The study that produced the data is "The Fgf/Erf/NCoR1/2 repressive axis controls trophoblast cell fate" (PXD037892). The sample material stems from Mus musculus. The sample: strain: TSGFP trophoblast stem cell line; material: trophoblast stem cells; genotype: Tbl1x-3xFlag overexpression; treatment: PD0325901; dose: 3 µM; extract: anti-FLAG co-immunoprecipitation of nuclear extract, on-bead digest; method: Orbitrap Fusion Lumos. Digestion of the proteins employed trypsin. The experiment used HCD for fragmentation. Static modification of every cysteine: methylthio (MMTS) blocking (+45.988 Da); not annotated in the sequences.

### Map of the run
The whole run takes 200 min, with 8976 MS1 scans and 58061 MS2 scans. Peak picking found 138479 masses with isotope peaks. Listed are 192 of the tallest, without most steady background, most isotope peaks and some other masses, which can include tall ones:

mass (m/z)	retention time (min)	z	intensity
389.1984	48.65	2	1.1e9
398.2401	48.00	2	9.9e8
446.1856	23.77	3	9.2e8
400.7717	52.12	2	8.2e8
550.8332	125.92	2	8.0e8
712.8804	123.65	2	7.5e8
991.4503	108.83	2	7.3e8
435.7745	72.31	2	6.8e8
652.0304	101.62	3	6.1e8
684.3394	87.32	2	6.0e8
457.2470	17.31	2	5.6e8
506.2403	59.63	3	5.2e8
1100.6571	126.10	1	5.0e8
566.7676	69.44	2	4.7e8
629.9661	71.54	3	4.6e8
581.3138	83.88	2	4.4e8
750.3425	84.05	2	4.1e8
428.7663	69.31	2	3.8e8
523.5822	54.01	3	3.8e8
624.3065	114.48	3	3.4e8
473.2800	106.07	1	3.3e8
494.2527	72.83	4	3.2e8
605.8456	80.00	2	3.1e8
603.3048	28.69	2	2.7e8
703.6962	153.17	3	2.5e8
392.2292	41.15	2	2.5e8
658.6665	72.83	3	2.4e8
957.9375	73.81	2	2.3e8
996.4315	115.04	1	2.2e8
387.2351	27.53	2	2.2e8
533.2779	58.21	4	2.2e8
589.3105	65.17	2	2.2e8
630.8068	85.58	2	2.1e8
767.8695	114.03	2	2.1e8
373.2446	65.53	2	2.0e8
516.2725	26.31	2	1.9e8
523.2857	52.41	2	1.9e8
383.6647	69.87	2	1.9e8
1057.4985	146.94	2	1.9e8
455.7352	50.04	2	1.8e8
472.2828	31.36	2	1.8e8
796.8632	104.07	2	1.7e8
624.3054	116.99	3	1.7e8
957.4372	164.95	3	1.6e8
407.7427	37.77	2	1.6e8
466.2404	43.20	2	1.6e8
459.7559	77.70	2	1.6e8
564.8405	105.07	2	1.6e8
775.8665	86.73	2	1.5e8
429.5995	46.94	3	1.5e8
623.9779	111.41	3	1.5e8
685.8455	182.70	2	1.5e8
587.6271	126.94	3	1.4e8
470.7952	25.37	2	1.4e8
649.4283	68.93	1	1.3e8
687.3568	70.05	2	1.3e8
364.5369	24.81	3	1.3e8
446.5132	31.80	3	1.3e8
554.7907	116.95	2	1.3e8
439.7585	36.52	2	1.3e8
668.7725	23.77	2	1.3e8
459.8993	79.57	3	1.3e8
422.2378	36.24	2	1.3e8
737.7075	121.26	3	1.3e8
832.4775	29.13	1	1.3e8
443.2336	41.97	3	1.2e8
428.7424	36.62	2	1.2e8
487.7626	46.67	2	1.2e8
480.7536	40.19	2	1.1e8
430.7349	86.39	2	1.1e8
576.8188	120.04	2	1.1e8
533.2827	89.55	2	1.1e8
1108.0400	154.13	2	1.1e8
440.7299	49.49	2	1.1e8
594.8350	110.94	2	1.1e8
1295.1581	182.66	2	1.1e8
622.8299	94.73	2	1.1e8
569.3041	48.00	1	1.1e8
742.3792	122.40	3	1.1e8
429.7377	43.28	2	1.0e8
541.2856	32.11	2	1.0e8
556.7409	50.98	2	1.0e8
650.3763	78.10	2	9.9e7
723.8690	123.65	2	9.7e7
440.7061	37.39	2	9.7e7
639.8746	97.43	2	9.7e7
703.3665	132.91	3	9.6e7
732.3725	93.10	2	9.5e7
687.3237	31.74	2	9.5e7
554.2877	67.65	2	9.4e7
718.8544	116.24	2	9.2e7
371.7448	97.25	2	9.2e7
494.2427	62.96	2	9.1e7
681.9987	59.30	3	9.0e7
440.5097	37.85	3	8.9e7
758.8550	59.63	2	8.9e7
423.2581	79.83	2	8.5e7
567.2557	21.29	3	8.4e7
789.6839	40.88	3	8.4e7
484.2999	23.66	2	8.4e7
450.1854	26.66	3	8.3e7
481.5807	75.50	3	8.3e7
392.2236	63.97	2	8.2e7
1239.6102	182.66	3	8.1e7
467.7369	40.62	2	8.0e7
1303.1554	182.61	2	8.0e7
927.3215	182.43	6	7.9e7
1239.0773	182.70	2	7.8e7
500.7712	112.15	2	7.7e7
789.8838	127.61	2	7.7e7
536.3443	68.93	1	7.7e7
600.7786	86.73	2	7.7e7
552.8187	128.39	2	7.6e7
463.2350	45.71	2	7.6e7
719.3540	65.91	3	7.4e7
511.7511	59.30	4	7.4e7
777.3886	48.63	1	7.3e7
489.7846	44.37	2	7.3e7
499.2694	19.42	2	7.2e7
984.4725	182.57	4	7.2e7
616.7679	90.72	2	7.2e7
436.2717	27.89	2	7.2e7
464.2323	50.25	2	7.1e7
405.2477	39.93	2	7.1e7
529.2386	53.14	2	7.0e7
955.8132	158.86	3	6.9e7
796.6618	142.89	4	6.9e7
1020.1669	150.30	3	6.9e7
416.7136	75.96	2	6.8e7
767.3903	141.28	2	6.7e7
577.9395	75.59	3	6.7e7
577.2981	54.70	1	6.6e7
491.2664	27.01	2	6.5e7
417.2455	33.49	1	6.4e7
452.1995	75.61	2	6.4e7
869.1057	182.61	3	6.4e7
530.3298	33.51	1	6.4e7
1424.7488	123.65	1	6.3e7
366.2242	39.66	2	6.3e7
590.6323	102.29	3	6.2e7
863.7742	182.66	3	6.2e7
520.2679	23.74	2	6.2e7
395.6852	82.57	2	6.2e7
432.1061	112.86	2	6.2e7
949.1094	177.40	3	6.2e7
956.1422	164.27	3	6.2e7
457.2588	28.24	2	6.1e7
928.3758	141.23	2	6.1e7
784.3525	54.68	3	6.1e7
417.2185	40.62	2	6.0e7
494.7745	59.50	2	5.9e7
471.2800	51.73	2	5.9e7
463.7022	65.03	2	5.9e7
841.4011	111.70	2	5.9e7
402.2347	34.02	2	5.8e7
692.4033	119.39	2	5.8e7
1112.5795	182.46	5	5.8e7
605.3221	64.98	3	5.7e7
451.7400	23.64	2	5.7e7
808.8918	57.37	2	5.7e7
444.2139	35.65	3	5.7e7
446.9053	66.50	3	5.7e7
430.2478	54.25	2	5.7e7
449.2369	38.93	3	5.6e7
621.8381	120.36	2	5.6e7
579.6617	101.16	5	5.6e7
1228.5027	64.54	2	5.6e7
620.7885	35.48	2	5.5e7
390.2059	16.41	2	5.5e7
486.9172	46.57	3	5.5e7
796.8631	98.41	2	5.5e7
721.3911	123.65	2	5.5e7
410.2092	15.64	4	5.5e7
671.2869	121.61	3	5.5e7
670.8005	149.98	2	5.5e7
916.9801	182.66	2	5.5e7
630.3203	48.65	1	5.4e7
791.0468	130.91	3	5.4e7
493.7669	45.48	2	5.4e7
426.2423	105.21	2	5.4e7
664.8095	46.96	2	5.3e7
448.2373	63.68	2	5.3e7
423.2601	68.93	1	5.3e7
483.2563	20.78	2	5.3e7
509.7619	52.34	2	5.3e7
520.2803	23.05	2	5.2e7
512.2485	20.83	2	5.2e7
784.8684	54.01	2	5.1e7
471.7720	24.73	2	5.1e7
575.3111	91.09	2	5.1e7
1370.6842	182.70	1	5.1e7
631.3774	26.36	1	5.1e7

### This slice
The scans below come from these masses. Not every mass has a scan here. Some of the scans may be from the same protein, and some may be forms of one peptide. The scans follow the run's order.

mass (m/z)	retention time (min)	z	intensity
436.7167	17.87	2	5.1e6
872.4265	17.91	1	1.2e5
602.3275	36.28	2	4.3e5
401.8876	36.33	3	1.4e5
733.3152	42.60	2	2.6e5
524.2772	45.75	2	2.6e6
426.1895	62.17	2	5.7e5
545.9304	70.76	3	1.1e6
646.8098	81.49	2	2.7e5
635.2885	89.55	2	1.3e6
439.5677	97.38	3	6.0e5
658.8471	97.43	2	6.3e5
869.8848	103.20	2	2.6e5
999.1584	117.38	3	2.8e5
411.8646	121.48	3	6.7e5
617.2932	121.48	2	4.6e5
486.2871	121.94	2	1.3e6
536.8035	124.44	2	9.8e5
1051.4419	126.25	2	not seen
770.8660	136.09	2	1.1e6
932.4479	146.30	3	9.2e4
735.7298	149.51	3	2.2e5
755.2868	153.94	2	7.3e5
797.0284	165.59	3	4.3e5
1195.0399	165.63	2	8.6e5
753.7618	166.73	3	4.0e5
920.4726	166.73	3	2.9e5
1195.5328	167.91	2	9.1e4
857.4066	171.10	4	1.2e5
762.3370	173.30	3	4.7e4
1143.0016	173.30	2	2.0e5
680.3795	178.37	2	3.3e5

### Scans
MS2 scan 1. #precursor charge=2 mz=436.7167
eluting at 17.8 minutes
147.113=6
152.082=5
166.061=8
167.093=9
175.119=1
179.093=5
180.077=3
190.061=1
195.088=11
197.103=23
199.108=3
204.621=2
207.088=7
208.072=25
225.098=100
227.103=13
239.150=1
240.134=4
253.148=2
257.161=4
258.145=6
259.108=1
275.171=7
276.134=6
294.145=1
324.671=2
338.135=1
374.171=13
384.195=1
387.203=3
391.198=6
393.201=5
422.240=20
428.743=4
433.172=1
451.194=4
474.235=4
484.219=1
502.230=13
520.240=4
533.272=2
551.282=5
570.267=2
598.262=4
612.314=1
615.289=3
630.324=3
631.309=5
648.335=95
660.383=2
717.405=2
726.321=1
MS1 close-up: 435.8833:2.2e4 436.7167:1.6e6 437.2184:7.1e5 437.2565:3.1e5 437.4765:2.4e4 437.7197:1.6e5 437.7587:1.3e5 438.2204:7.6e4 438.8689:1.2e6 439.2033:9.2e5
Likeliest peptide: SHPEFQK (confidence 0.99)
Identified fragments: {"y1": 147.113, "y2": 275.171, "y3": 422.240, "y4": 551.282, "y5": 648.335, "y5(2+)": 324.671, "y6(2+)": 393.201, "b2": 225.098, "b4": 451.194, "b5": 598.262, "b6": 726.321, "y2-18": 257.161, "y2-17": 258.145, "y4-18": 533.272, "y5-18": 630.324, "y5-17": 631.309, "y6-18(2+)": 384.195, "b2-18": 207.088, "a2": 197.103, "a5": 570.267, "int(PE-28)": 199.108, "int(PE)": 227.103, "int(FQ)": 276.134, "int(PEF)": 374.171, "int(PEFQ)": 502.230}

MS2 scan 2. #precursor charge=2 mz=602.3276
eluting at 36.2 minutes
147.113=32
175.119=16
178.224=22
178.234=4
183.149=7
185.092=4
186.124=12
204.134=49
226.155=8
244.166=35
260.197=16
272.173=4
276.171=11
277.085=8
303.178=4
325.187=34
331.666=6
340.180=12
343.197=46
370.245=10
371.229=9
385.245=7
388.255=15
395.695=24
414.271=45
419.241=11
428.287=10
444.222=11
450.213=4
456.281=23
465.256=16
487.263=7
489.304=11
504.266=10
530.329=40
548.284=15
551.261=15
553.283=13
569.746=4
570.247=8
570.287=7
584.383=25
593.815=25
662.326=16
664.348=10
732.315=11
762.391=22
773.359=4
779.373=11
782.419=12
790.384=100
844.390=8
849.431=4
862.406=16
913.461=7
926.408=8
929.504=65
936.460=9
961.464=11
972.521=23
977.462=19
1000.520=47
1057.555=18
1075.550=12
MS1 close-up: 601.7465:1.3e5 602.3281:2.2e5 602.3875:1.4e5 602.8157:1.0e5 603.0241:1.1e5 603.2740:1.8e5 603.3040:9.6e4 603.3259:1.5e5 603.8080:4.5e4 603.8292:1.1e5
Likeliest peptide: RYVENQPLGK (confidence 0.99)
Identified fragments: {"y1": 147.113, "y2": 204.134, "y4": 414.271, "b3": 419.241, "b4": 548.284, "b5": 662.326, "b5(2+)": 331.666, "b6": 790.384, "b6(2+)": 395.695, "b7(2+)": 444.222, "b8": 1000.520, "y2-18": 186.124, "b6-17": 773.359, "a6": 762.391, "a8": 972.521, "precursor-17(2+)": 593.815}

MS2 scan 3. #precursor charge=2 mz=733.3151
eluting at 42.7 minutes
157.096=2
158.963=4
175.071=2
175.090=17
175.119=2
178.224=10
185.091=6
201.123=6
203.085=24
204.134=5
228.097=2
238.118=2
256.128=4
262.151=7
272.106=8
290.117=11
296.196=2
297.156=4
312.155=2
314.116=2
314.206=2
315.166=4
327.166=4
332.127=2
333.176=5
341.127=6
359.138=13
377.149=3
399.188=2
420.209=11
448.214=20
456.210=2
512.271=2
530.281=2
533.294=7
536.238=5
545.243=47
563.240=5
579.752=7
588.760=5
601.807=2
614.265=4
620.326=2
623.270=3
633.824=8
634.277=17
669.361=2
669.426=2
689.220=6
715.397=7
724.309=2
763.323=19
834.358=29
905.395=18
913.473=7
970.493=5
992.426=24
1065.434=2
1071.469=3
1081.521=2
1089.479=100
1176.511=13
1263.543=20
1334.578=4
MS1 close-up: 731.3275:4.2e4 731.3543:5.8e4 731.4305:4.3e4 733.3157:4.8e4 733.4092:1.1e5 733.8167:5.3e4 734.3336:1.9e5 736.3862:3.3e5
Likeliest peptide: MASSPSAAEADGESR (confidence 0.99)
Identified fragments: {"y1": 175.119, "y2": 262.151, "y4": 448.214, "y5": 563.240, "y6": 634.277, "y7": 763.323, "y8": 834.358, "y9": 905.395, "y10": 992.426, "y11": 1089.479, "y11(2+)": 545.243, "y12": 1176.511, "y12(2+)": 588.760, "y13": 1263.543, "y14": 1334.578, "b2": 203.085, "b3": 290.117, "b4": 377.149, "y11-18": 1071.469, "y11-18(2+)": 536.238, "y12-18(2+)": 579.752, "y13-18(2+)": 623.270, "b3-18": 272.106, "b4-18": 359.138, "b7-18": 614.265, "a2": 175.090, "precursor-18(2+)": 724.309, "int(SP-28)": 157.096, "int(SS)": 175.071, "int(SP)": 185.091, "int(PSA-18)": 238.118, "int(PSA)": 256.128, "int(PSAA)": 327.166, "int(PSAAE)": 456.210}

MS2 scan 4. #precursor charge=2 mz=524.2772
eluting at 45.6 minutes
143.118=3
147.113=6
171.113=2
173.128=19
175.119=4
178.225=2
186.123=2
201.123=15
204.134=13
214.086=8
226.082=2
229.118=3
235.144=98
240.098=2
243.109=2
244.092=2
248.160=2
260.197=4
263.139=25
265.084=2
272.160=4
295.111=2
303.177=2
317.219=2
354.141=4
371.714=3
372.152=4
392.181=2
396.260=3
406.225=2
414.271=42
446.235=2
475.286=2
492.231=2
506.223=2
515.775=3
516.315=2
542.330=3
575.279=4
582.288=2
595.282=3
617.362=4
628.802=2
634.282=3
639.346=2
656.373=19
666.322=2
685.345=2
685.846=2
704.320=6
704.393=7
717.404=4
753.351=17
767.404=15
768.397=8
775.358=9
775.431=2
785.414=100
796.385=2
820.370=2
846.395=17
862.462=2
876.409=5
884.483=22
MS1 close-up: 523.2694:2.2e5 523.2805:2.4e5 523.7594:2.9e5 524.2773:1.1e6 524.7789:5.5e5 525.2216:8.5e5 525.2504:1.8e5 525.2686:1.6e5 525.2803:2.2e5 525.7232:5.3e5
Compared with scan 2, this peptide measures about 156.10 Da lighter. Shared peaks include that scan's y1, y2 and y4. Shifted by that mass: that scan's b3 to 263.139 (b2 here), b4 to 392.181 (b3 here), b5 to 506.223 (b4 here), b6 to 634.282 (b5 here).
Likeliest peptide: YVENQPLGK (confidence 0.99)
Identified fragments: {"y1": 147.113, "y2": 204.134, "y3": 317.219, "y4": 414.271, "y5": 542.330, "y6": 656.373, "y7": 785.414, "y8": 884.483, "b2": 263.139, "b3": 392.181, "b4": 506.223, "b5": 634.282, "y2-18": 186.123, "y4-18": 396.260, "y6-17": 639.346, "y7-18": 767.404, "a2": 235.144, "int(LG-28)": 143.118, "int(LG)": 171.113, "int(VE-28)": 201.123, "int(EN-18)": 226.082, "int(VE)": 229.118, "int(NQ)": 243.109, "int(EN)": 244.092, "int(ENQ-18)": 354.141, "int(ENQ)": 372.152}
Probably mixed in: EGSASTEVLR (2+, m/z 524.77): y1 175.119, y4 516.315, y5 617.362, y6 704.393, y7 775.431, y8 862.462

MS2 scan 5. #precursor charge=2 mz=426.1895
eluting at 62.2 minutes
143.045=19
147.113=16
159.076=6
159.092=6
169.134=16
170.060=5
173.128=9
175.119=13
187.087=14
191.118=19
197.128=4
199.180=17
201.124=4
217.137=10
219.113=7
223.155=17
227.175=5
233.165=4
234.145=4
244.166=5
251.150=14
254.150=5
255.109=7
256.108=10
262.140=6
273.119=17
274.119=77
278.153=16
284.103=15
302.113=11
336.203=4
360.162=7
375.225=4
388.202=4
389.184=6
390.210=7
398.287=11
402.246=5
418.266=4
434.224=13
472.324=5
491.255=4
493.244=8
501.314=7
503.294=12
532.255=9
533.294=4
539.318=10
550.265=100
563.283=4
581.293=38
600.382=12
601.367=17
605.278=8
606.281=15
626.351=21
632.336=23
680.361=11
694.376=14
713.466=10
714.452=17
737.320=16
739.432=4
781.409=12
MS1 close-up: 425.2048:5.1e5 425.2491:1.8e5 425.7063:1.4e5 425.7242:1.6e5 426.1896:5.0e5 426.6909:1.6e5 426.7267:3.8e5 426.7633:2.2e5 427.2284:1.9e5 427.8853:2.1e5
Likeliest peptide: DWGSQMK (confidence 0.90)
Identified fragments: {"y1": 147.113, "y2": 278.153, "y4": 493.244, "y5": 550.265, "b2": 302.113, "y3-18": 388.202, "y3-17": 389.184, "y5-18": 532.255, "y6-17(2+)": 360.162, "b2-18": 284.103, "a2": 274.119, "int(GSQ-18)": 255.109, "int(GSQ)": 273.119, "immonium W": 159.092}

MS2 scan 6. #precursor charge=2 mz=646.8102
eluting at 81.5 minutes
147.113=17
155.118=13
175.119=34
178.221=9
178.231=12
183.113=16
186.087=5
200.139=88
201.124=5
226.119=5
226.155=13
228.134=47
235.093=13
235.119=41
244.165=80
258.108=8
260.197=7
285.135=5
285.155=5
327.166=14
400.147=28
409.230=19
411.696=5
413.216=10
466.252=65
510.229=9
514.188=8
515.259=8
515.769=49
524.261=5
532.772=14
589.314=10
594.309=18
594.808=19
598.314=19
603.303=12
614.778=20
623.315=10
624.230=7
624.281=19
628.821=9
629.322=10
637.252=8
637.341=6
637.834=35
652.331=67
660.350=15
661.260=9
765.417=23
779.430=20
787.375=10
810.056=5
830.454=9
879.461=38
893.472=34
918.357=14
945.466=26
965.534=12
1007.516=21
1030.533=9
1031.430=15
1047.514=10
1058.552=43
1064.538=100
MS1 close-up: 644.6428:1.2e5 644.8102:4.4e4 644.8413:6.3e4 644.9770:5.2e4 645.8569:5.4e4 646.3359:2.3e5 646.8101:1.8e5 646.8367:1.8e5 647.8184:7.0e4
Likeliest peptide: CLHNFTSSLPK (confidence 0.99)
Identified fragments: {"y1": 147.113, "y2": 244.165, "y7": 779.430, "y8": 893.472, "y9": 1030.533, "y9(2+)": 515.769, "b3": 400.147, "b4": 514.188, "b5": 661.260, "y2-18": 226.155, "b8-18": 918.357, "a2": 235.093}
Probably mixed in: NLGQNLWGPHR (2+, m/z 646.34): y1 175.119, b2 228.134, b3 285.155, y3 409.230, b4 413.216, y4 466.252, y5 652.331, y6 765.417, y7 879.461, y8 1007.516, y9 1064.538

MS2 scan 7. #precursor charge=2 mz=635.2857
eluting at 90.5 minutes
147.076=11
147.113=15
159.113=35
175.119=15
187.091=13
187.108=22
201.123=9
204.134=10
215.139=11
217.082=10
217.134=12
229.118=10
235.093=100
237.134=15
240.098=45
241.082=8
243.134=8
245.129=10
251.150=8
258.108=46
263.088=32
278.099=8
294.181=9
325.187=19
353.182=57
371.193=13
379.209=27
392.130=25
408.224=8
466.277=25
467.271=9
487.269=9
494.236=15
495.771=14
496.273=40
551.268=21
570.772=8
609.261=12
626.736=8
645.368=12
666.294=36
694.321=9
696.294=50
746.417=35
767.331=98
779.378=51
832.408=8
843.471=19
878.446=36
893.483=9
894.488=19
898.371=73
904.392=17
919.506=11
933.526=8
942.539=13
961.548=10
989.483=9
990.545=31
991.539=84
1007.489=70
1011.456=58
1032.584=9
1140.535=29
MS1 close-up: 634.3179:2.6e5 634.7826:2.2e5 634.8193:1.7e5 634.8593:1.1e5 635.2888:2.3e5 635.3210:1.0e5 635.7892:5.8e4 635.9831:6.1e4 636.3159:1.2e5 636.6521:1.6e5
Likeliest peptide: CIEVLDSSTEK (confidence 0.90)
Identified fragments: {"y1": 147.113, "y5": 551.268, "y6": 666.294, "y7": 779.378, "y8": 878.446, "y9": 1007.489, "b2": 263.088, "b3": 392.130, "y9-18": 989.483, "a2": 235.093}

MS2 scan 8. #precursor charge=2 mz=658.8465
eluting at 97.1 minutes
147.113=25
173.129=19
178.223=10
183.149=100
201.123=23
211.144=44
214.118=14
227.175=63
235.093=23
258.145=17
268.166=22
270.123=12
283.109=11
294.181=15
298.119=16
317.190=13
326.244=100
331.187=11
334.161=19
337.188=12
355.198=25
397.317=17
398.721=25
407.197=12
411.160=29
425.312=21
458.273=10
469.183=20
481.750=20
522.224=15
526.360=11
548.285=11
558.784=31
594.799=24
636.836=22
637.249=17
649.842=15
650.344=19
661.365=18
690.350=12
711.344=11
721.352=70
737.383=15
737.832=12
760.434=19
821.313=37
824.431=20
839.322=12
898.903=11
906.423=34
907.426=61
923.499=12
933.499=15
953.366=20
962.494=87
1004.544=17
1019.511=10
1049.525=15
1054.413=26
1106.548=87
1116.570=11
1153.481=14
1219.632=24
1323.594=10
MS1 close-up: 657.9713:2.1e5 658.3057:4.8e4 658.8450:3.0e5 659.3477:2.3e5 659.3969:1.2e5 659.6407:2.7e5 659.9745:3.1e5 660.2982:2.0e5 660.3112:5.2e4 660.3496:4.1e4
Likeliest peptide: PLGSPQSQDLFK (confidence 0.99)
Identified fragments: {"y1": 147.113, "y2": 294.181, "y6": 737.383, "y8": 962.494, "y8(2+)": 481.750, "y9": 1049.525, "y10": 1106.548, "y11": 1219.632, "b2": 211.144, "b3": 268.166, "b4": 355.198, "b4-18": 337.188, "a2": 183.149, "precursor-18(2+)": 649.842, "int(LGS)": 258.145, "precursor-18(2+) isotope": 650.344}

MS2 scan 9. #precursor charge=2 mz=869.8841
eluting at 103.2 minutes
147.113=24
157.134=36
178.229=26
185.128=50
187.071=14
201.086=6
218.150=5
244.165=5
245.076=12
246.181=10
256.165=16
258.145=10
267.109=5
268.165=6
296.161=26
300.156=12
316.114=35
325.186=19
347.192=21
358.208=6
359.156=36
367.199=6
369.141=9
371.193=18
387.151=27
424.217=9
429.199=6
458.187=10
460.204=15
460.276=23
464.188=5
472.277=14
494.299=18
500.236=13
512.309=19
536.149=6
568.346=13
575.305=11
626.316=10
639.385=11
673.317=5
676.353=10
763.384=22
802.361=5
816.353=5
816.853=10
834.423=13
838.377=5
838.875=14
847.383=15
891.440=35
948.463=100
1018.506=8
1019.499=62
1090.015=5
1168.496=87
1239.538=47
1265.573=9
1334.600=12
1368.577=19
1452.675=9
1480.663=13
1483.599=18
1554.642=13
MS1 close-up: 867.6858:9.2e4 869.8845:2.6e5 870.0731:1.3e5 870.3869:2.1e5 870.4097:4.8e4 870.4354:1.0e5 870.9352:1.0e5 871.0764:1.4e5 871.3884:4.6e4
Likeliest peptide: ALADEACAGGASTDLAEK (confidence 0.99)
Identified fragments: {"y1": 147.113, "y3": 347.192, "y4": 460.276, "y5": 575.305, "y6": 676.353, "y7": 763.384, "y8": 834.423, "y9": 891.440, "y10": 948.463, "y11": 1019.499, "y12": 1168.496, "y13": 1239.538, "y14": 1368.577, "y15": 1483.599, "y16": 1554.642, "b2": 185.128, "b3": 256.165, "b4": 371.193, "b5": 500.236, "y2-18": 258.145, "a2": 157.134, "int(AD)": 187.071, "int(EA)": 201.086, "int(DE)": 245.076, "int(LAD)": 300.156, "int(ADE)": 316.114, "int(ADEA)": 387.151, "int(LADE)": 429.199}

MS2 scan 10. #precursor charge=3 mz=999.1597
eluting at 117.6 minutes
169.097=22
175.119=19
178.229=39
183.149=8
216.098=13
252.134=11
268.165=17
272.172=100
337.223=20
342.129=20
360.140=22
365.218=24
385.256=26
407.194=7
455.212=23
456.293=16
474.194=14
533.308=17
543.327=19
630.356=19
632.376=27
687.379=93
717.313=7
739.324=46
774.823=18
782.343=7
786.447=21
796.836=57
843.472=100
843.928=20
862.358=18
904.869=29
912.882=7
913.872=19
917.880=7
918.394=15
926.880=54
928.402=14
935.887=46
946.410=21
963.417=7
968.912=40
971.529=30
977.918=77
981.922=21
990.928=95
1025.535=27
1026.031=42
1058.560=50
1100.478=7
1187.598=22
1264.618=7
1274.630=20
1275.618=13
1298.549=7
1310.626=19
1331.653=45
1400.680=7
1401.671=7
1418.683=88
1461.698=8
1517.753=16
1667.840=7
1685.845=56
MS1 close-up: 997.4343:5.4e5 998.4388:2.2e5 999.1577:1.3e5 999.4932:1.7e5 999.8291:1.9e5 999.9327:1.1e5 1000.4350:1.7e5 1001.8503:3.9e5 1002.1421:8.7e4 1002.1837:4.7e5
Likeliest peptide: EETISSGQNPGPLPAVSGSESQGVGSSALPR (confidence 0.99)
Identified fragments: {"y1": 175.119, "y2": 272.172, "y3": 385.256, "y4": 456.293, "y5": 543.327, "y6": 630.356, "y7": 687.379, "y8": 786.447, "y9": 843.472, "y10": 971.529, "y11": 1058.560, "y12": 1187.598, "y13": 1274.630, "y14": 1331.653, "y15": 1418.683, "y16": 1517.753, "y18": 1685.845, "y22(2+)": 1025.535, "b3": 360.140, "b9": 946.410, "b11": 1100.478, "b13": 1310.626, "y15-18": 1400.680, "y15-17": 1401.671, "y18-18": 1667.840, "b3-18": 342.129, "b4-18": 455.212, "b9-18": 928.402, "b15-17": 1461.698, "int(PA)": 169.097, "int(SQ)": 216.098, "int(PGP)": 252.134, "int(GPL)": 268.165, "int(PGPL)": 365.218, "int(PGPLPA)": 533.308, "y22(2+) isotope": 1026.031}

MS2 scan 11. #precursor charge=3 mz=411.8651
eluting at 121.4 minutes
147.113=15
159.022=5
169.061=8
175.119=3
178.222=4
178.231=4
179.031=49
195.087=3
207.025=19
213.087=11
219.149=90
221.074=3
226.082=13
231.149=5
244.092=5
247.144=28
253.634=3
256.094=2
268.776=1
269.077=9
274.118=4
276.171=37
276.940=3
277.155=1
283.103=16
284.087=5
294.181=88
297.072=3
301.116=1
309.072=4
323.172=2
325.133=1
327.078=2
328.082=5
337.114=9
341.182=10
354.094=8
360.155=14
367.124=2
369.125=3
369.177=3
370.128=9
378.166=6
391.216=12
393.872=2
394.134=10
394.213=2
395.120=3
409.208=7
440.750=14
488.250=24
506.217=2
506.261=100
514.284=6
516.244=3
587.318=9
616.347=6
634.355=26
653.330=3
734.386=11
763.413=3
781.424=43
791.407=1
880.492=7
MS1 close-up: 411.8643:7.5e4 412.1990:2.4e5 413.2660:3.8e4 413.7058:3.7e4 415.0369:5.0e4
Likeliest peptide: GCFVFKPDFK (confidence 0.99)
Identified fragments: {"y1": 147.113, "y2": 294.181, "y3": 409.208, "y4": 506.261, "y4(2+)": 253.634, "y5": 634.355, "y6": 781.424, "y6(2+)": 391.216, "y7": 880.492, "y7(2+)": 440.750, "y8(2+)": 514.284, "b2": 207.025, "b3": 354.094, "y2-18": 276.171, "y2-17": 277.155, "y4-18": 488.250, "y5-18": 616.347, "y6-18": 763.413, "a2": 179.031, "int(PD)": 213.087, "int(FV-28)": 219.149, "int(FV)": 247.144, "int(CF-28)": 269.077, "int(CF)": 297.072, "int(KPD)": 341.182, "int(PDF)": 360.155, "int(FVF)": 394.213}

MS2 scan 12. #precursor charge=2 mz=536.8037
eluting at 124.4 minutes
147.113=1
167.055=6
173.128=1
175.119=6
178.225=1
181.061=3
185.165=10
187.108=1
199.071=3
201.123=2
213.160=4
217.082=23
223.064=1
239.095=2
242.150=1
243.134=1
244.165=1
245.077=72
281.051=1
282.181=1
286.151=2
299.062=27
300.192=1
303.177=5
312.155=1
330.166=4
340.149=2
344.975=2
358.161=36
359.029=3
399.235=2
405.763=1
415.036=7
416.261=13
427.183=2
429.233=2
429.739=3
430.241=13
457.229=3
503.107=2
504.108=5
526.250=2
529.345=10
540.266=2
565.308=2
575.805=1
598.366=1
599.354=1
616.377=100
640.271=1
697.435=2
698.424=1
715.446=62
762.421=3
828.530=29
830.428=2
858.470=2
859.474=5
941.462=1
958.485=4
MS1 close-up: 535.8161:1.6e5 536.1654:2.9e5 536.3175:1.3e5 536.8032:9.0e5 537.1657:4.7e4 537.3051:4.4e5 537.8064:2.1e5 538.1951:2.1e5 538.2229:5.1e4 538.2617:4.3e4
Likeliest peptide: DELVSILQR (confidence 0.99)
Identified fragments: {"y1": 175.119, "y2": 303.177, "y3": 416.261, "y4": 529.345, "y5": 616.377, "y6": 715.446, "y7": 828.530, "b2": 245.077, "b3": 358.161, "b4": 457.229, "y2-17": 286.151, "y3-17": 399.235, "y5-18": 598.366, "y5-17": 599.354, "y6-18": 697.435, "y6-17": 698.424, "y7-18(2+)": 405.763, "b3-18": 340.149, "b5-18": 526.250, "a2": 217.082, "a3": 330.166, "a4": 429.233, "int(SI-28)": 173.128, "int(LV-28)": 185.165, "int(VS)": 187.108, "int(SI)": 201.123, "int(LV)": 213.160, "int(LQ)": 242.150, "int(EL)": 243.134, "int(LVS-18)": 282.181, "int(LVS)": 300.192}

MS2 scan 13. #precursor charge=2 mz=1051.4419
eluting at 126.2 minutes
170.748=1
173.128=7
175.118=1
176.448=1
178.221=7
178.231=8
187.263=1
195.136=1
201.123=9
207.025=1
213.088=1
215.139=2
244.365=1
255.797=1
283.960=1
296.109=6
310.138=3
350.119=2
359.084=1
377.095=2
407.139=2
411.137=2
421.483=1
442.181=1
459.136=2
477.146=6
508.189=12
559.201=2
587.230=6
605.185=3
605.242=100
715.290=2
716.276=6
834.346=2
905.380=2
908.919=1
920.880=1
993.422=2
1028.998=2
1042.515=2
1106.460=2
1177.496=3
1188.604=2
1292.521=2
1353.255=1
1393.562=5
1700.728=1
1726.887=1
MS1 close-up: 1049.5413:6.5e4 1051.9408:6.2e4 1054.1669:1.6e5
Likeliest peptide: SLCGSTLTDANSATQPPDCK with an M+1 precursor (confidence 0.99)
Identified fragments: {"y2": 296.109, "y3": 411.137, "y4": 508.189, "y5": 605.242, "y7": 834.346, "y8": 905.380, "y10": 1106.460, "y11": 1177.496, "y12": 1292.521, "y13": 1393.562, "b2": 201.123, "b3": 350.119, "b4": 407.139, "y5-18": 587.230, "y6-18": 715.290, "y6-17": 716.276, "a2": 173.128, "int(CG)": 207.025, "int(PD)": 213.088, "int(TL)": 215.139, "int(PPD)": 310.138, "int(PPDC)": 459.136}

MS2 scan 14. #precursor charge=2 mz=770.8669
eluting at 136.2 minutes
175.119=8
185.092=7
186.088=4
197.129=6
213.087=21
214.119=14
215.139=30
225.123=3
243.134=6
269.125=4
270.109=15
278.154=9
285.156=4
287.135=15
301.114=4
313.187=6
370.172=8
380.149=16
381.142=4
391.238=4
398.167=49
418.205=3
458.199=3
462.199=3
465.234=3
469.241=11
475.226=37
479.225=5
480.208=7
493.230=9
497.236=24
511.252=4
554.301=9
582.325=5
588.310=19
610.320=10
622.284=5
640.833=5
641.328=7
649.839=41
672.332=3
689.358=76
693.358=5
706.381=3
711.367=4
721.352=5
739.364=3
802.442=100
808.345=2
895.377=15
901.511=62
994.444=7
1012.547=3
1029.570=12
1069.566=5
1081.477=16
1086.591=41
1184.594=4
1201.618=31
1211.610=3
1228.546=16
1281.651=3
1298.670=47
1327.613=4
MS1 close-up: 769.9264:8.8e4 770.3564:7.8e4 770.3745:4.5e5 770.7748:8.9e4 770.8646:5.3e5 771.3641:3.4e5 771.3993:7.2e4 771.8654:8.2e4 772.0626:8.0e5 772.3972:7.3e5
Likeliest peptide: VNVFSVSQCENIR (confidence 0.90)
Identified fragments: {"y1": 175.119, "y6": 808.345, "y7": 895.377, "y8": 994.444, "y9": 1081.477, "y10": 1228.546, "y11": 1327.613, "b2": 214.119, "b3": 313.187}

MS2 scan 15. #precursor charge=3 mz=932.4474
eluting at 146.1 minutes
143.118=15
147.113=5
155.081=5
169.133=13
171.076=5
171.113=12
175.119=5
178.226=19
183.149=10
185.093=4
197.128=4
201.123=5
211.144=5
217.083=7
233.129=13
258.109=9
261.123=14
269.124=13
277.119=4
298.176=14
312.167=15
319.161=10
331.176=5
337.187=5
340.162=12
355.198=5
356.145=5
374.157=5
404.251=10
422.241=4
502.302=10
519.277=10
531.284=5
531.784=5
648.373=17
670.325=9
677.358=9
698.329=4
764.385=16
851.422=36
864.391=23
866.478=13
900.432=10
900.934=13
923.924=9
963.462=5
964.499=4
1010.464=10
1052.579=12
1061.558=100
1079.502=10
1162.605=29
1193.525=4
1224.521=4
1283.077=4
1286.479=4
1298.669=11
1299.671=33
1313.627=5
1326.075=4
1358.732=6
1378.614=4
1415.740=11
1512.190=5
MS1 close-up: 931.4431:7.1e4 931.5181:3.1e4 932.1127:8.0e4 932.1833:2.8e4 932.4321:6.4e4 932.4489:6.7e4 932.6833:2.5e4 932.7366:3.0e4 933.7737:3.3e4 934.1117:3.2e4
Likeliest peptide: ETSQGLAVTDCVEGPVTPLSSGTATATR with an M+1 precursor (confidence 0.90)
Identified fragments: {"y1": 175.119, "y7": 677.358, "y8": 764.385, "y9": 851.422, "y10": 964.499, "y11": 1061.558, "y11(2+)": 531.284, "y12": 1162.605, "y14": 1358.732, "y15": 1415.740, "int(PVT)": 298.176, "int(GPVT)": 355.198, "y11(2+) isotope": 531.784}

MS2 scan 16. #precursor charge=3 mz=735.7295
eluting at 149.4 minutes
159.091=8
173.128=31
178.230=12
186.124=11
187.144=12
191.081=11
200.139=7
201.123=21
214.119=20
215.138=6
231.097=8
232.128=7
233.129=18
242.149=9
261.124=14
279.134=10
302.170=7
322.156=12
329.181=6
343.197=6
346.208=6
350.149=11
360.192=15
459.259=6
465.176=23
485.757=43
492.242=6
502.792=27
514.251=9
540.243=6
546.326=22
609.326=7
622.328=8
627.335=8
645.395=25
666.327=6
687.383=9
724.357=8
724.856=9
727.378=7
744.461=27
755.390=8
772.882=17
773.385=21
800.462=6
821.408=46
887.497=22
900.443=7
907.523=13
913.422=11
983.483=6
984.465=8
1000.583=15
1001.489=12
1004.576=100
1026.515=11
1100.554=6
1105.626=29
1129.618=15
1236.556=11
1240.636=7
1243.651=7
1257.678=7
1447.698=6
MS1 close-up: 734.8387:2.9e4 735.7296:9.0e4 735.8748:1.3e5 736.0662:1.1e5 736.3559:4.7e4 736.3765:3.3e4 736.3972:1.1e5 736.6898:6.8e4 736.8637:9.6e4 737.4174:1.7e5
Likeliest peptide: SLTETLQNNVTPYVVSLQAK (confidence 0.99)
Identified fragments: {"y3": 346.208, "y5": 546.326, "y6": 645.395, "y7": 744.461, "y8": 907.523, "y9": 1004.576, "y9(2+)": 502.792, "y10": 1105.626, "b2": 201.123, "b3": 302.170, "b9": 1001.489, "b10": 1100.554, "y2-18": 200.139, "y3-17": 329.181, "b5-18": 514.251, "b6-18": 627.335, "b7-18": 755.390, "b9-18": 983.483, "b9-17": 984.465, "a2": 173.128, "int(NV-28)": 186.124, "int(LT-28)": 187.144, "int(NV)": 214.119, "int(LT)": 215.138, "int(TE)": 231.097, "int(PY-28)": 233.129, "int(LQ)": 242.149, "int(PY)": 261.124, "int(TLQ)": 343.197, "int(PYV)": 360.192, "int(PYVV)": 459.259}

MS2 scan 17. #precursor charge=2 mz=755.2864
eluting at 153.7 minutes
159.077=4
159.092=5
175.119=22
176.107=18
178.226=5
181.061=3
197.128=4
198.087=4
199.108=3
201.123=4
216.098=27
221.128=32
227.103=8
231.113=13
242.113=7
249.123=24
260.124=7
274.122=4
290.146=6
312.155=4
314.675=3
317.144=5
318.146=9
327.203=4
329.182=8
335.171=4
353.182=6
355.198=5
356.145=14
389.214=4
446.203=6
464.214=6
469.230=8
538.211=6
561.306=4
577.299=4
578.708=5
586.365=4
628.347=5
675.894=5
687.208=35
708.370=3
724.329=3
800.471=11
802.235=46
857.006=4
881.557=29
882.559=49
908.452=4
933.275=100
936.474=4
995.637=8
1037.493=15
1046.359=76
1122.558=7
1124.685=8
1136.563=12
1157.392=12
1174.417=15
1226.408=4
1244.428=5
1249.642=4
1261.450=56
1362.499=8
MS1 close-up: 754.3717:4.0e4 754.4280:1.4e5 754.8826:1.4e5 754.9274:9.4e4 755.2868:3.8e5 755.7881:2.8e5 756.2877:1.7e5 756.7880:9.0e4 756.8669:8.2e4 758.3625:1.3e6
Likeliest peptide: FTSQLMDCCVDR (confidence 0.99)
Identified fragments: {"y1": 175.119, "y2": 290.146, "y3": 389.214, "y4": 538.211, "y5": 687.208, "y6": 802.235, "y7": 933.275, "y8": 1046.359, "y9": 1174.417, "y10": 1261.450, "y11": 1362.499, "b2": 249.123, "b4": 464.214, "b5": 577.299, "y9-17": 1157.392, "y9-18(2+)": 578.708, "y10-17": 1244.428, "b2-18": 231.113, "b3-18": 318.146, "b4-18": 446.203, "a2": 221.128, "int(SQ-18)": 198.087, "int(SQ)": 216.098, "int(TSQ)": 317.144, "int(SQL)": 329.182}

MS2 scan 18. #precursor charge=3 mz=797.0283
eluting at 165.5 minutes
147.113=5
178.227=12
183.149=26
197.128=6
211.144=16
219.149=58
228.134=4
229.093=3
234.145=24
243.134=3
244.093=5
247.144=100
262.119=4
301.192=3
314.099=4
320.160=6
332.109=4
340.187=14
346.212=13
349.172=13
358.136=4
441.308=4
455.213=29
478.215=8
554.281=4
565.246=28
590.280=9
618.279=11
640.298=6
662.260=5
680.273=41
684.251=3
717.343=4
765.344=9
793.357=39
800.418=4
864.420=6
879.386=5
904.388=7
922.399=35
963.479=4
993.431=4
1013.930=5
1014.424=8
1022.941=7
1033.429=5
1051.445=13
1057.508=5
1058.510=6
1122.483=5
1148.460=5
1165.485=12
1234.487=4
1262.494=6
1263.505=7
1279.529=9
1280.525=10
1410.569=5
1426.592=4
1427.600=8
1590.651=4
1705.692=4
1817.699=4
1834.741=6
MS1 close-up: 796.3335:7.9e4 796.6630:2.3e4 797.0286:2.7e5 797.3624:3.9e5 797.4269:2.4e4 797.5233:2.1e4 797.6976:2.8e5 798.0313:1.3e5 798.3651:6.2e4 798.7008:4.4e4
Likeliest peptide: VFVPIEDYFNNEELDSEDSK (confidence 0.99)
Identified fragments: {"y1": 147.113, "y2": 234.145, "y3": 349.172, "y4": 478.215, "y5": 565.246, "y6": 680.273, "y7": 793.357, "y8": 922.399, "y9": 1051.445, "y10": 1165.485, "y11": 1279.529, "y12": 1426.592, "b2": 247.144, "b3": 346.212, "b7": 800.418, "b8": 963.479, "y6-18": 662.260, "y8-18": 904.388, "y9-18": 1033.429, "y10-17": 1148.460, "y11-17": 1262.494, "y17-17(2+)": 1013.930, "a2": 219.149, "int(PI-28)": 183.149, "int(VP)": 197.128, "int(PI)": 211.144, "int(NN)": 229.093, "int(IE)": 243.134, "int(NE)": 244.093, "int(FN)": 262.119, "int(DSE-18)": 314.099, "int(DSE)": 332.109, "int(PIE)": 340.187, "int(NNE)": 358.136, "int(PIED)": 455.213, "int(PIEDY)": 618.279, "int(PIEDYF)": 765.344, "y17-17(2+) isotope": 1014.424, "y11-17 isotope": 1263.505, "y11 isotope": 1280.525}

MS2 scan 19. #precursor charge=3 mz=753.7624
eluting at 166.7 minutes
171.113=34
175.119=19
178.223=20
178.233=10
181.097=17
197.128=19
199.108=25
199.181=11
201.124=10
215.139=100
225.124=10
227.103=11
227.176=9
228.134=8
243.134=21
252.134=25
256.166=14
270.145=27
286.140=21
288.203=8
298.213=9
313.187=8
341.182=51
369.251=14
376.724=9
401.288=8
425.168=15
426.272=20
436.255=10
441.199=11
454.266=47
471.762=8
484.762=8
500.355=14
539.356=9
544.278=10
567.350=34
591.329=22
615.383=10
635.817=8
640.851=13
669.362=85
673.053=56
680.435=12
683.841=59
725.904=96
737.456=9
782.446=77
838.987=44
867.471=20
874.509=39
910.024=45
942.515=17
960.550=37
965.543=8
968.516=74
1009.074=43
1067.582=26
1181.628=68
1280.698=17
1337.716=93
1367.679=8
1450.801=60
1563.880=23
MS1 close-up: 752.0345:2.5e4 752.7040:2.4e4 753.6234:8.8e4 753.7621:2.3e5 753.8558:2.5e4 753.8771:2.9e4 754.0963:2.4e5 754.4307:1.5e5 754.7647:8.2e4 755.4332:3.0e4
Likeliest peptide: EIPTAALILGVNVTDHDVILR (confidence 0.99)
Identified fragments: {"y1": 175.119, "y2": 288.203, "y3": 401.288, "y4": 500.355, "y5": 615.383, "y6(2+)": 376.724, "y7": 867.471, "y8": 968.516, "y8(2+)": 484.762, "y9": 1067.582, "y10": 1181.628, "y11": 1280.698, "y11(2+)": 640.851, "y12": 1337.716, "y12(2+)": 669.362, "y13": 1450.801, "y13(2+)": 725.904, "y14": 1563.880, "y14(2+)": 782.446, "y15(2+)": 838.987, "y16(2+)": 874.509, "y17(2+)": 910.024, "y18(2+)": 960.550, "y19(2+)": 1009.074, "y19(3+)": 673.053, "b2": 243.134, "b2-18": 225.124, "a2": 215.139, "int(LG)": 171.113, "int(PT-18)": 181.097, "int(PT)": 199.108, "int(LI-28)": 199.181, "int(VT)": 201.124, "int(LI)": 227.176, "int(PTA-18)": 252.134, "int(AAL)": 256.166, "int(PTA)": 270.145, "int(ALI)": 298.213, "int(VNV)": 313.187, "int(PTAA)": 341.182, "int(AALI)": 369.251, "int(PTAAL)": 454.266, "int(PTAALI)": 567.350}

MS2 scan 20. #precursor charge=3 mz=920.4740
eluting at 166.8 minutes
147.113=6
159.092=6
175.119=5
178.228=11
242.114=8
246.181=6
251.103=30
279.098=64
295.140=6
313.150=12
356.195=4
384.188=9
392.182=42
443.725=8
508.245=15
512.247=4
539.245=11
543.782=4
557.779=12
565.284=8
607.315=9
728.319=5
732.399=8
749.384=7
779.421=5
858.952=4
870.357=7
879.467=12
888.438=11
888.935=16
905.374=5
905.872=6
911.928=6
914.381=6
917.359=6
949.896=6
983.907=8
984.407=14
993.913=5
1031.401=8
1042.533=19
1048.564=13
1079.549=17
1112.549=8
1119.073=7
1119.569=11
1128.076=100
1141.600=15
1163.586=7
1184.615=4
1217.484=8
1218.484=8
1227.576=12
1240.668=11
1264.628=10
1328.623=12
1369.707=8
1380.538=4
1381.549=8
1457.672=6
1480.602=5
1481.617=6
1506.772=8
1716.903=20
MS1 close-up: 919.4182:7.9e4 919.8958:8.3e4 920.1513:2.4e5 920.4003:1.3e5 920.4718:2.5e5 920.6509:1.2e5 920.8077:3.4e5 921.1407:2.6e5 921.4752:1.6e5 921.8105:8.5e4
Likeliest peptide: DYLLPPESQPLHEVVYFSAANTLR (confidence 0.99)
Identified fragments: {"y1": 175.119, "y7": 732.399, "y8": 879.467, "y9": 1042.533, "y10": 1141.600, "y11": 1240.668, "y12": 1369.707, "y13": 1506.772, "y15": 1716.903, "y15(2+)": 858.952, "y19(2+)": 1079.549, "y20(2+)": 1128.076, "y21(2+)": 1184.615, "b2": 279.098, "b3": 392.182, "y20-18(2+)": 1119.073, "y20-17(2+)": 1119.569, "a2": 251.103, "int(SQP-18)": 295.140, "int(SQP)": 313.150, "int(PPESQ)": 539.245}

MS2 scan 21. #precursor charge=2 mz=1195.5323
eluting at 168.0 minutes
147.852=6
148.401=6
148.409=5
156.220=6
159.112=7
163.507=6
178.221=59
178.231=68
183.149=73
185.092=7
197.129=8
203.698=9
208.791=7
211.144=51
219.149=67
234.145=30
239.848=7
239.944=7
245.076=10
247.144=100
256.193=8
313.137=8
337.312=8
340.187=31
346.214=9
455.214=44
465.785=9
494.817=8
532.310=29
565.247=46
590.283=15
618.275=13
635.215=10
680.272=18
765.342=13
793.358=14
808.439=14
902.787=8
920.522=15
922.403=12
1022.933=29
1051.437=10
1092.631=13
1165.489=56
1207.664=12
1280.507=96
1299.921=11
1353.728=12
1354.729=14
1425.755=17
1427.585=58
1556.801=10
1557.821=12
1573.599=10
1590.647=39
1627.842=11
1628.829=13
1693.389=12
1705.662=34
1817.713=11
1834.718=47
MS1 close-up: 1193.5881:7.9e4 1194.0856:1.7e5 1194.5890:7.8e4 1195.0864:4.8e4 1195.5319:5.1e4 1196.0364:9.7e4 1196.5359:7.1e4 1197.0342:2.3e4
Against scan 18, this peptide measures about 0.99 Da heavier. The peaks in common include scan 18's b3, y2, y5, y6, y7, y8, y9 and y10. Shifted by that mass: scan 18's y11 to 1280.507, y12 to 1427.585.
Likeliest peptide: VFVPIEDYFN(+0.98)NEELDSEDSK (confidence 0.95)
Identified fragments: {"y2": 234.145, "y5": 565.247, "y6": 680.272, "y7": 793.358, "y8": 922.403, "y9": 1051.437, "y10": 1165.489, "y11": 1280.507, "y12": 1427.585, "y13": 1590.647, "y14": 1705.662, "y15": 1834.718, "y17(2+)": 1022.933, "b2": 247.144, "b3": 346.214, "a2": 219.149, "int(PI-28)": 183.149, "int(VP)": 197.129, "int(PI)": 211.144, "int(ED)": 245.076, "int(PIE)": 340.187, "int(PIED)": 455.214, "int(PIEDY)": 618.275, "int(PIEDYF)": 765.342}

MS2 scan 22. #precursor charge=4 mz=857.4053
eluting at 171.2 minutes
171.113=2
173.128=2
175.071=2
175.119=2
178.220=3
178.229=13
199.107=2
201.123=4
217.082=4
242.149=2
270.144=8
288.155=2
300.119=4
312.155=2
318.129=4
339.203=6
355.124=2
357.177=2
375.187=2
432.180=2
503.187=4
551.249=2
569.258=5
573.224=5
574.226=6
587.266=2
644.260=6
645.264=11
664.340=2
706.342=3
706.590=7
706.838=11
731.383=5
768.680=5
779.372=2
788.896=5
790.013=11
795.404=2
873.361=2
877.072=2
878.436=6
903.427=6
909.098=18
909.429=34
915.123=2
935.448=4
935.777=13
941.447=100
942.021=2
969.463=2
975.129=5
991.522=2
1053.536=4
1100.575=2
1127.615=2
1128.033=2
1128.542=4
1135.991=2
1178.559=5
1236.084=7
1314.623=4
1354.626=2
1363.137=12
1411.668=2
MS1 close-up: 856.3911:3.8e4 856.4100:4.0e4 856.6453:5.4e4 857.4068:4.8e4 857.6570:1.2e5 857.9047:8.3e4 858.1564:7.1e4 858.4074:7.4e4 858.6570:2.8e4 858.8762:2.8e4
Likeliest peptide: SSLSETPPGTNTCSSLNKDEEIICSIVRPTR (confidence 0.90)
Identified fragments: {"y1": 175.119, "y12(2+)": 731.383, "y13(2+)": 788.896, "y18(2+)": 1053.536, "y19(2+)": 1128.033, "y20(2+)": 1178.559, "y23(2+)": 1314.623, "y24(2+)": 1363.137, "y24(3+)": 909.098, "y25(2+)": 1411.668, "y25(3+)": 941.447, "y26(3+)": 975.129, "b2": 175.071, "b3": 288.155, "b4": 375.187, "y24-17(2+)": 1354.626, "b3-18": 270.144, "b4-18": 357.177, "b6-18": 587.266, "int(TP-28)": 171.113, "int(SL-28)": 173.128, "int(TP)": 199.107, "int(SL)": 201.123, "int(SE)": 217.082, "int(SET-18)": 300.119, "int(SET)": 318.129, "y24(3+) isotope": 909.429, "y19(2+) isotope": 1128.542}

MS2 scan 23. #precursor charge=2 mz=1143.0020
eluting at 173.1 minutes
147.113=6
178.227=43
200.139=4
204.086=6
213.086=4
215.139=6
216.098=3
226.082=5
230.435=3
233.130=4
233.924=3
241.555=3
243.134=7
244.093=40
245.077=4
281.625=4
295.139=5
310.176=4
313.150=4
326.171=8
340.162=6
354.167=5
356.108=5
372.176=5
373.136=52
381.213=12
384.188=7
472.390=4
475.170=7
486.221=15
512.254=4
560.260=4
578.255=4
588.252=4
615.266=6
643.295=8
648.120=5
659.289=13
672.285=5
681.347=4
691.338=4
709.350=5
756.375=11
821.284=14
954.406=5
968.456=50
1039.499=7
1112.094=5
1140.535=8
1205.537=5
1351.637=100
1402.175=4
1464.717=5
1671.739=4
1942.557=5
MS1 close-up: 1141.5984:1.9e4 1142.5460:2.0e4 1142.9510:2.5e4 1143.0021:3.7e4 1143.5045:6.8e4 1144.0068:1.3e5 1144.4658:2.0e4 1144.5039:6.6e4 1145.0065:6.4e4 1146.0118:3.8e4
Likeliest peptide: NEELEGCIPNTAPDICIAYK (confidence 0.99)
Identified fragments: {"y1": 147.113, "y2": 310.176, "y3": 381.213, "y5": 643.295, "y6": 756.375, "y8": 968.456, "y9": 1039.499, "y10": 1140.535, "y12": 1351.637, "y13": 1464.717, "b2": 244.093, "b3": 373.136, "b4": 486.221, "b5": 615.266, "b6": 672.285, "b7": 821.284, "b2-18": 226.082, "b3-17": 356.108, "a2": 216.098, "int(PD)": 213.086, "int(EL-28)": 215.139, "int(EL)": 243.134, "int(PNT-18)": 295.139, "int(PNT)": 313.150, "int(PDI)": 326.171, "int(EEL-18)": 354.167, "int(EEL)": 372.176, "int(PNTA)": 384.188, "int(PDIC)": 475.170, "int(PDICI)": 588.252, "int(PDICIA)": 659.289}

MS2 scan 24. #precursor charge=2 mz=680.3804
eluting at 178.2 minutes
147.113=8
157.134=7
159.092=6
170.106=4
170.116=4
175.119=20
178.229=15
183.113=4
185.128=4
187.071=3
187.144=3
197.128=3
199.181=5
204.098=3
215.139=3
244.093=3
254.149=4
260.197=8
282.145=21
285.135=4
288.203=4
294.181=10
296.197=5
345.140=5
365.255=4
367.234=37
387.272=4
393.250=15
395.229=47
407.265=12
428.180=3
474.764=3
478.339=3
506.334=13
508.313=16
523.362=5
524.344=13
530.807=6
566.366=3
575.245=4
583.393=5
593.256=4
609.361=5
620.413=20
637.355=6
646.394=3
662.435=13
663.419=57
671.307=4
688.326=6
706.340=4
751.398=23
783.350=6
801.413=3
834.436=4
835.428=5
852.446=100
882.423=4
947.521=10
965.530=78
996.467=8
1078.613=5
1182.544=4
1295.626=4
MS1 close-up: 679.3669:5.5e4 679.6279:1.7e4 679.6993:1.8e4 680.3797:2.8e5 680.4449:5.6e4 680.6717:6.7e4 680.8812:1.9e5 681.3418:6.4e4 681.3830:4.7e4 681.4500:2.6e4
Likeliest peptide: (-17.03)-QVALLTNETFLK (confidence 0.99)
Identified fragments: {"y1": 147.113, "y2": 260.197, "y3": 407.265, "y5": 637.355, "y6": 751.398, "y8": 965.530, "y9": 1078.613, "b3": 282.145, "b4": 395.229, "b5": 508.313, "b6": 609.361, "b8": 852.446, "y8-18": 947.521, "y9-18(2+)": 530.807, "b8-18": 834.436, "a2": 183.113, "a3": 254.149, "a4": 367.234, "int(AL-28)": 157.134, "int(AL)": 185.128, "int(LT-28)": 187.144, "int(LT-18)": 197.128, "int(LT)": 215.139, "int(NE)": 244.093, "int(TNE)": 345.140}

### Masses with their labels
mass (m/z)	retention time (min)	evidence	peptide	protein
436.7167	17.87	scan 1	SHPEFQK	Orc3
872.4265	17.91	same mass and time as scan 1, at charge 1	SHPEFQK	Orc3
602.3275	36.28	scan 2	RYVENQPLGK	Orc3
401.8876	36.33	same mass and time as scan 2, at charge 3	RYVENQPLGK	Orc3
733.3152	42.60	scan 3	MASSPSAAEADGESR	Cdca2
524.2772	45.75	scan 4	YVENQPLGK	Orc3
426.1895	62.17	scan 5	DWGSQMK	Orc3
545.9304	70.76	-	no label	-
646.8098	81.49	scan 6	CLHNFTSSLPK	Orc3
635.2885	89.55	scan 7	CIEVLDSSTEK	Orc3
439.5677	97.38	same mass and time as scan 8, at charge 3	PLGSPQSQDLFK	Cdca2
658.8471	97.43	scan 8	PLGSPQSQDLFK	Cdca2
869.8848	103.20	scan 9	ALADEACAGGASTDLAEK	Cdca2
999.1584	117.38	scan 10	EETISSGQNPGPLPAVSGSESQGVGSSALPR	Cdca2
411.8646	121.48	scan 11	GCFVFKPDFK	Orc3
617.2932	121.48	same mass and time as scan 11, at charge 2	GCFVFKPDFK	Orc3
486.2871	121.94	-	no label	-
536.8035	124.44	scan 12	DELVSILQR	Orc3
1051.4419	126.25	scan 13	SLCGSTLTDANSATQPPDCK with an M+1 precursor	Cdca2
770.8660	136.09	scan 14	VNVFSVSQCENIR	Orc3
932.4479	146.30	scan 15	ETSQGLAVTDCVEGPVTPLSSGTATATR with an M+1 precursor	Cdca2
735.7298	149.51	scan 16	SLTETLQNNVTPYVVSLQAK	Orc3
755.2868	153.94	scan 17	FTSQLMDCCVDR	Orc3
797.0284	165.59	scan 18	VFVPIEDYFNNEELDSEDSK	Orc3
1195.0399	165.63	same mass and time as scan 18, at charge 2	VFVPIEDYFNNEELDSEDSK	Orc3
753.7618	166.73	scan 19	EIPTAALILGVNVTDHDVILR	Orc3
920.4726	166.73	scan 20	DYLLPPESQPLHEVVYFSAANTLR	Orc3
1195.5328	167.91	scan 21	VFVPIEDYFN(+0.98)NEELDSEDSK	Orc3
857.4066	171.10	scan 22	SSLSETPPGTNTCSSLNKDEEIICSIVRPTR	Cdca2
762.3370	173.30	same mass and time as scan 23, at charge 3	NEELEGCIPNTAPDICIAYK	Orc3
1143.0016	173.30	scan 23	NEELEGCIPNTAPDICIAYK	Orc3
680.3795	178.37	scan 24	(-17.03)-QVALLTNETFLK	Orc3

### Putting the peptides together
- Scans 1, 2, 4, 5, 6, 7, 11, 12, 14, 16, 17, 18, 19, 20, 21, 23 and 24: 16 peptides of Origin recognition complex subunit 3 (Orc3, Q9JK30). These scans cover residues 16-25, 29-48, 87-93, 97-103, 106-146, 158-169, 361-373, 380-401, 424-434, 472-491, 572-595 and 619-638 of its 715 residues.
- Scans 3, 8, 9, 10, 13, 15 and 22: 7 peptides of Cell division cycle-associated protein 2 (Cdca2, Q14B71). These scans cover residues 162-176, 220-237, 258-285, 460-490, 709-720, 916-946 and 950-969 of its 982 residues.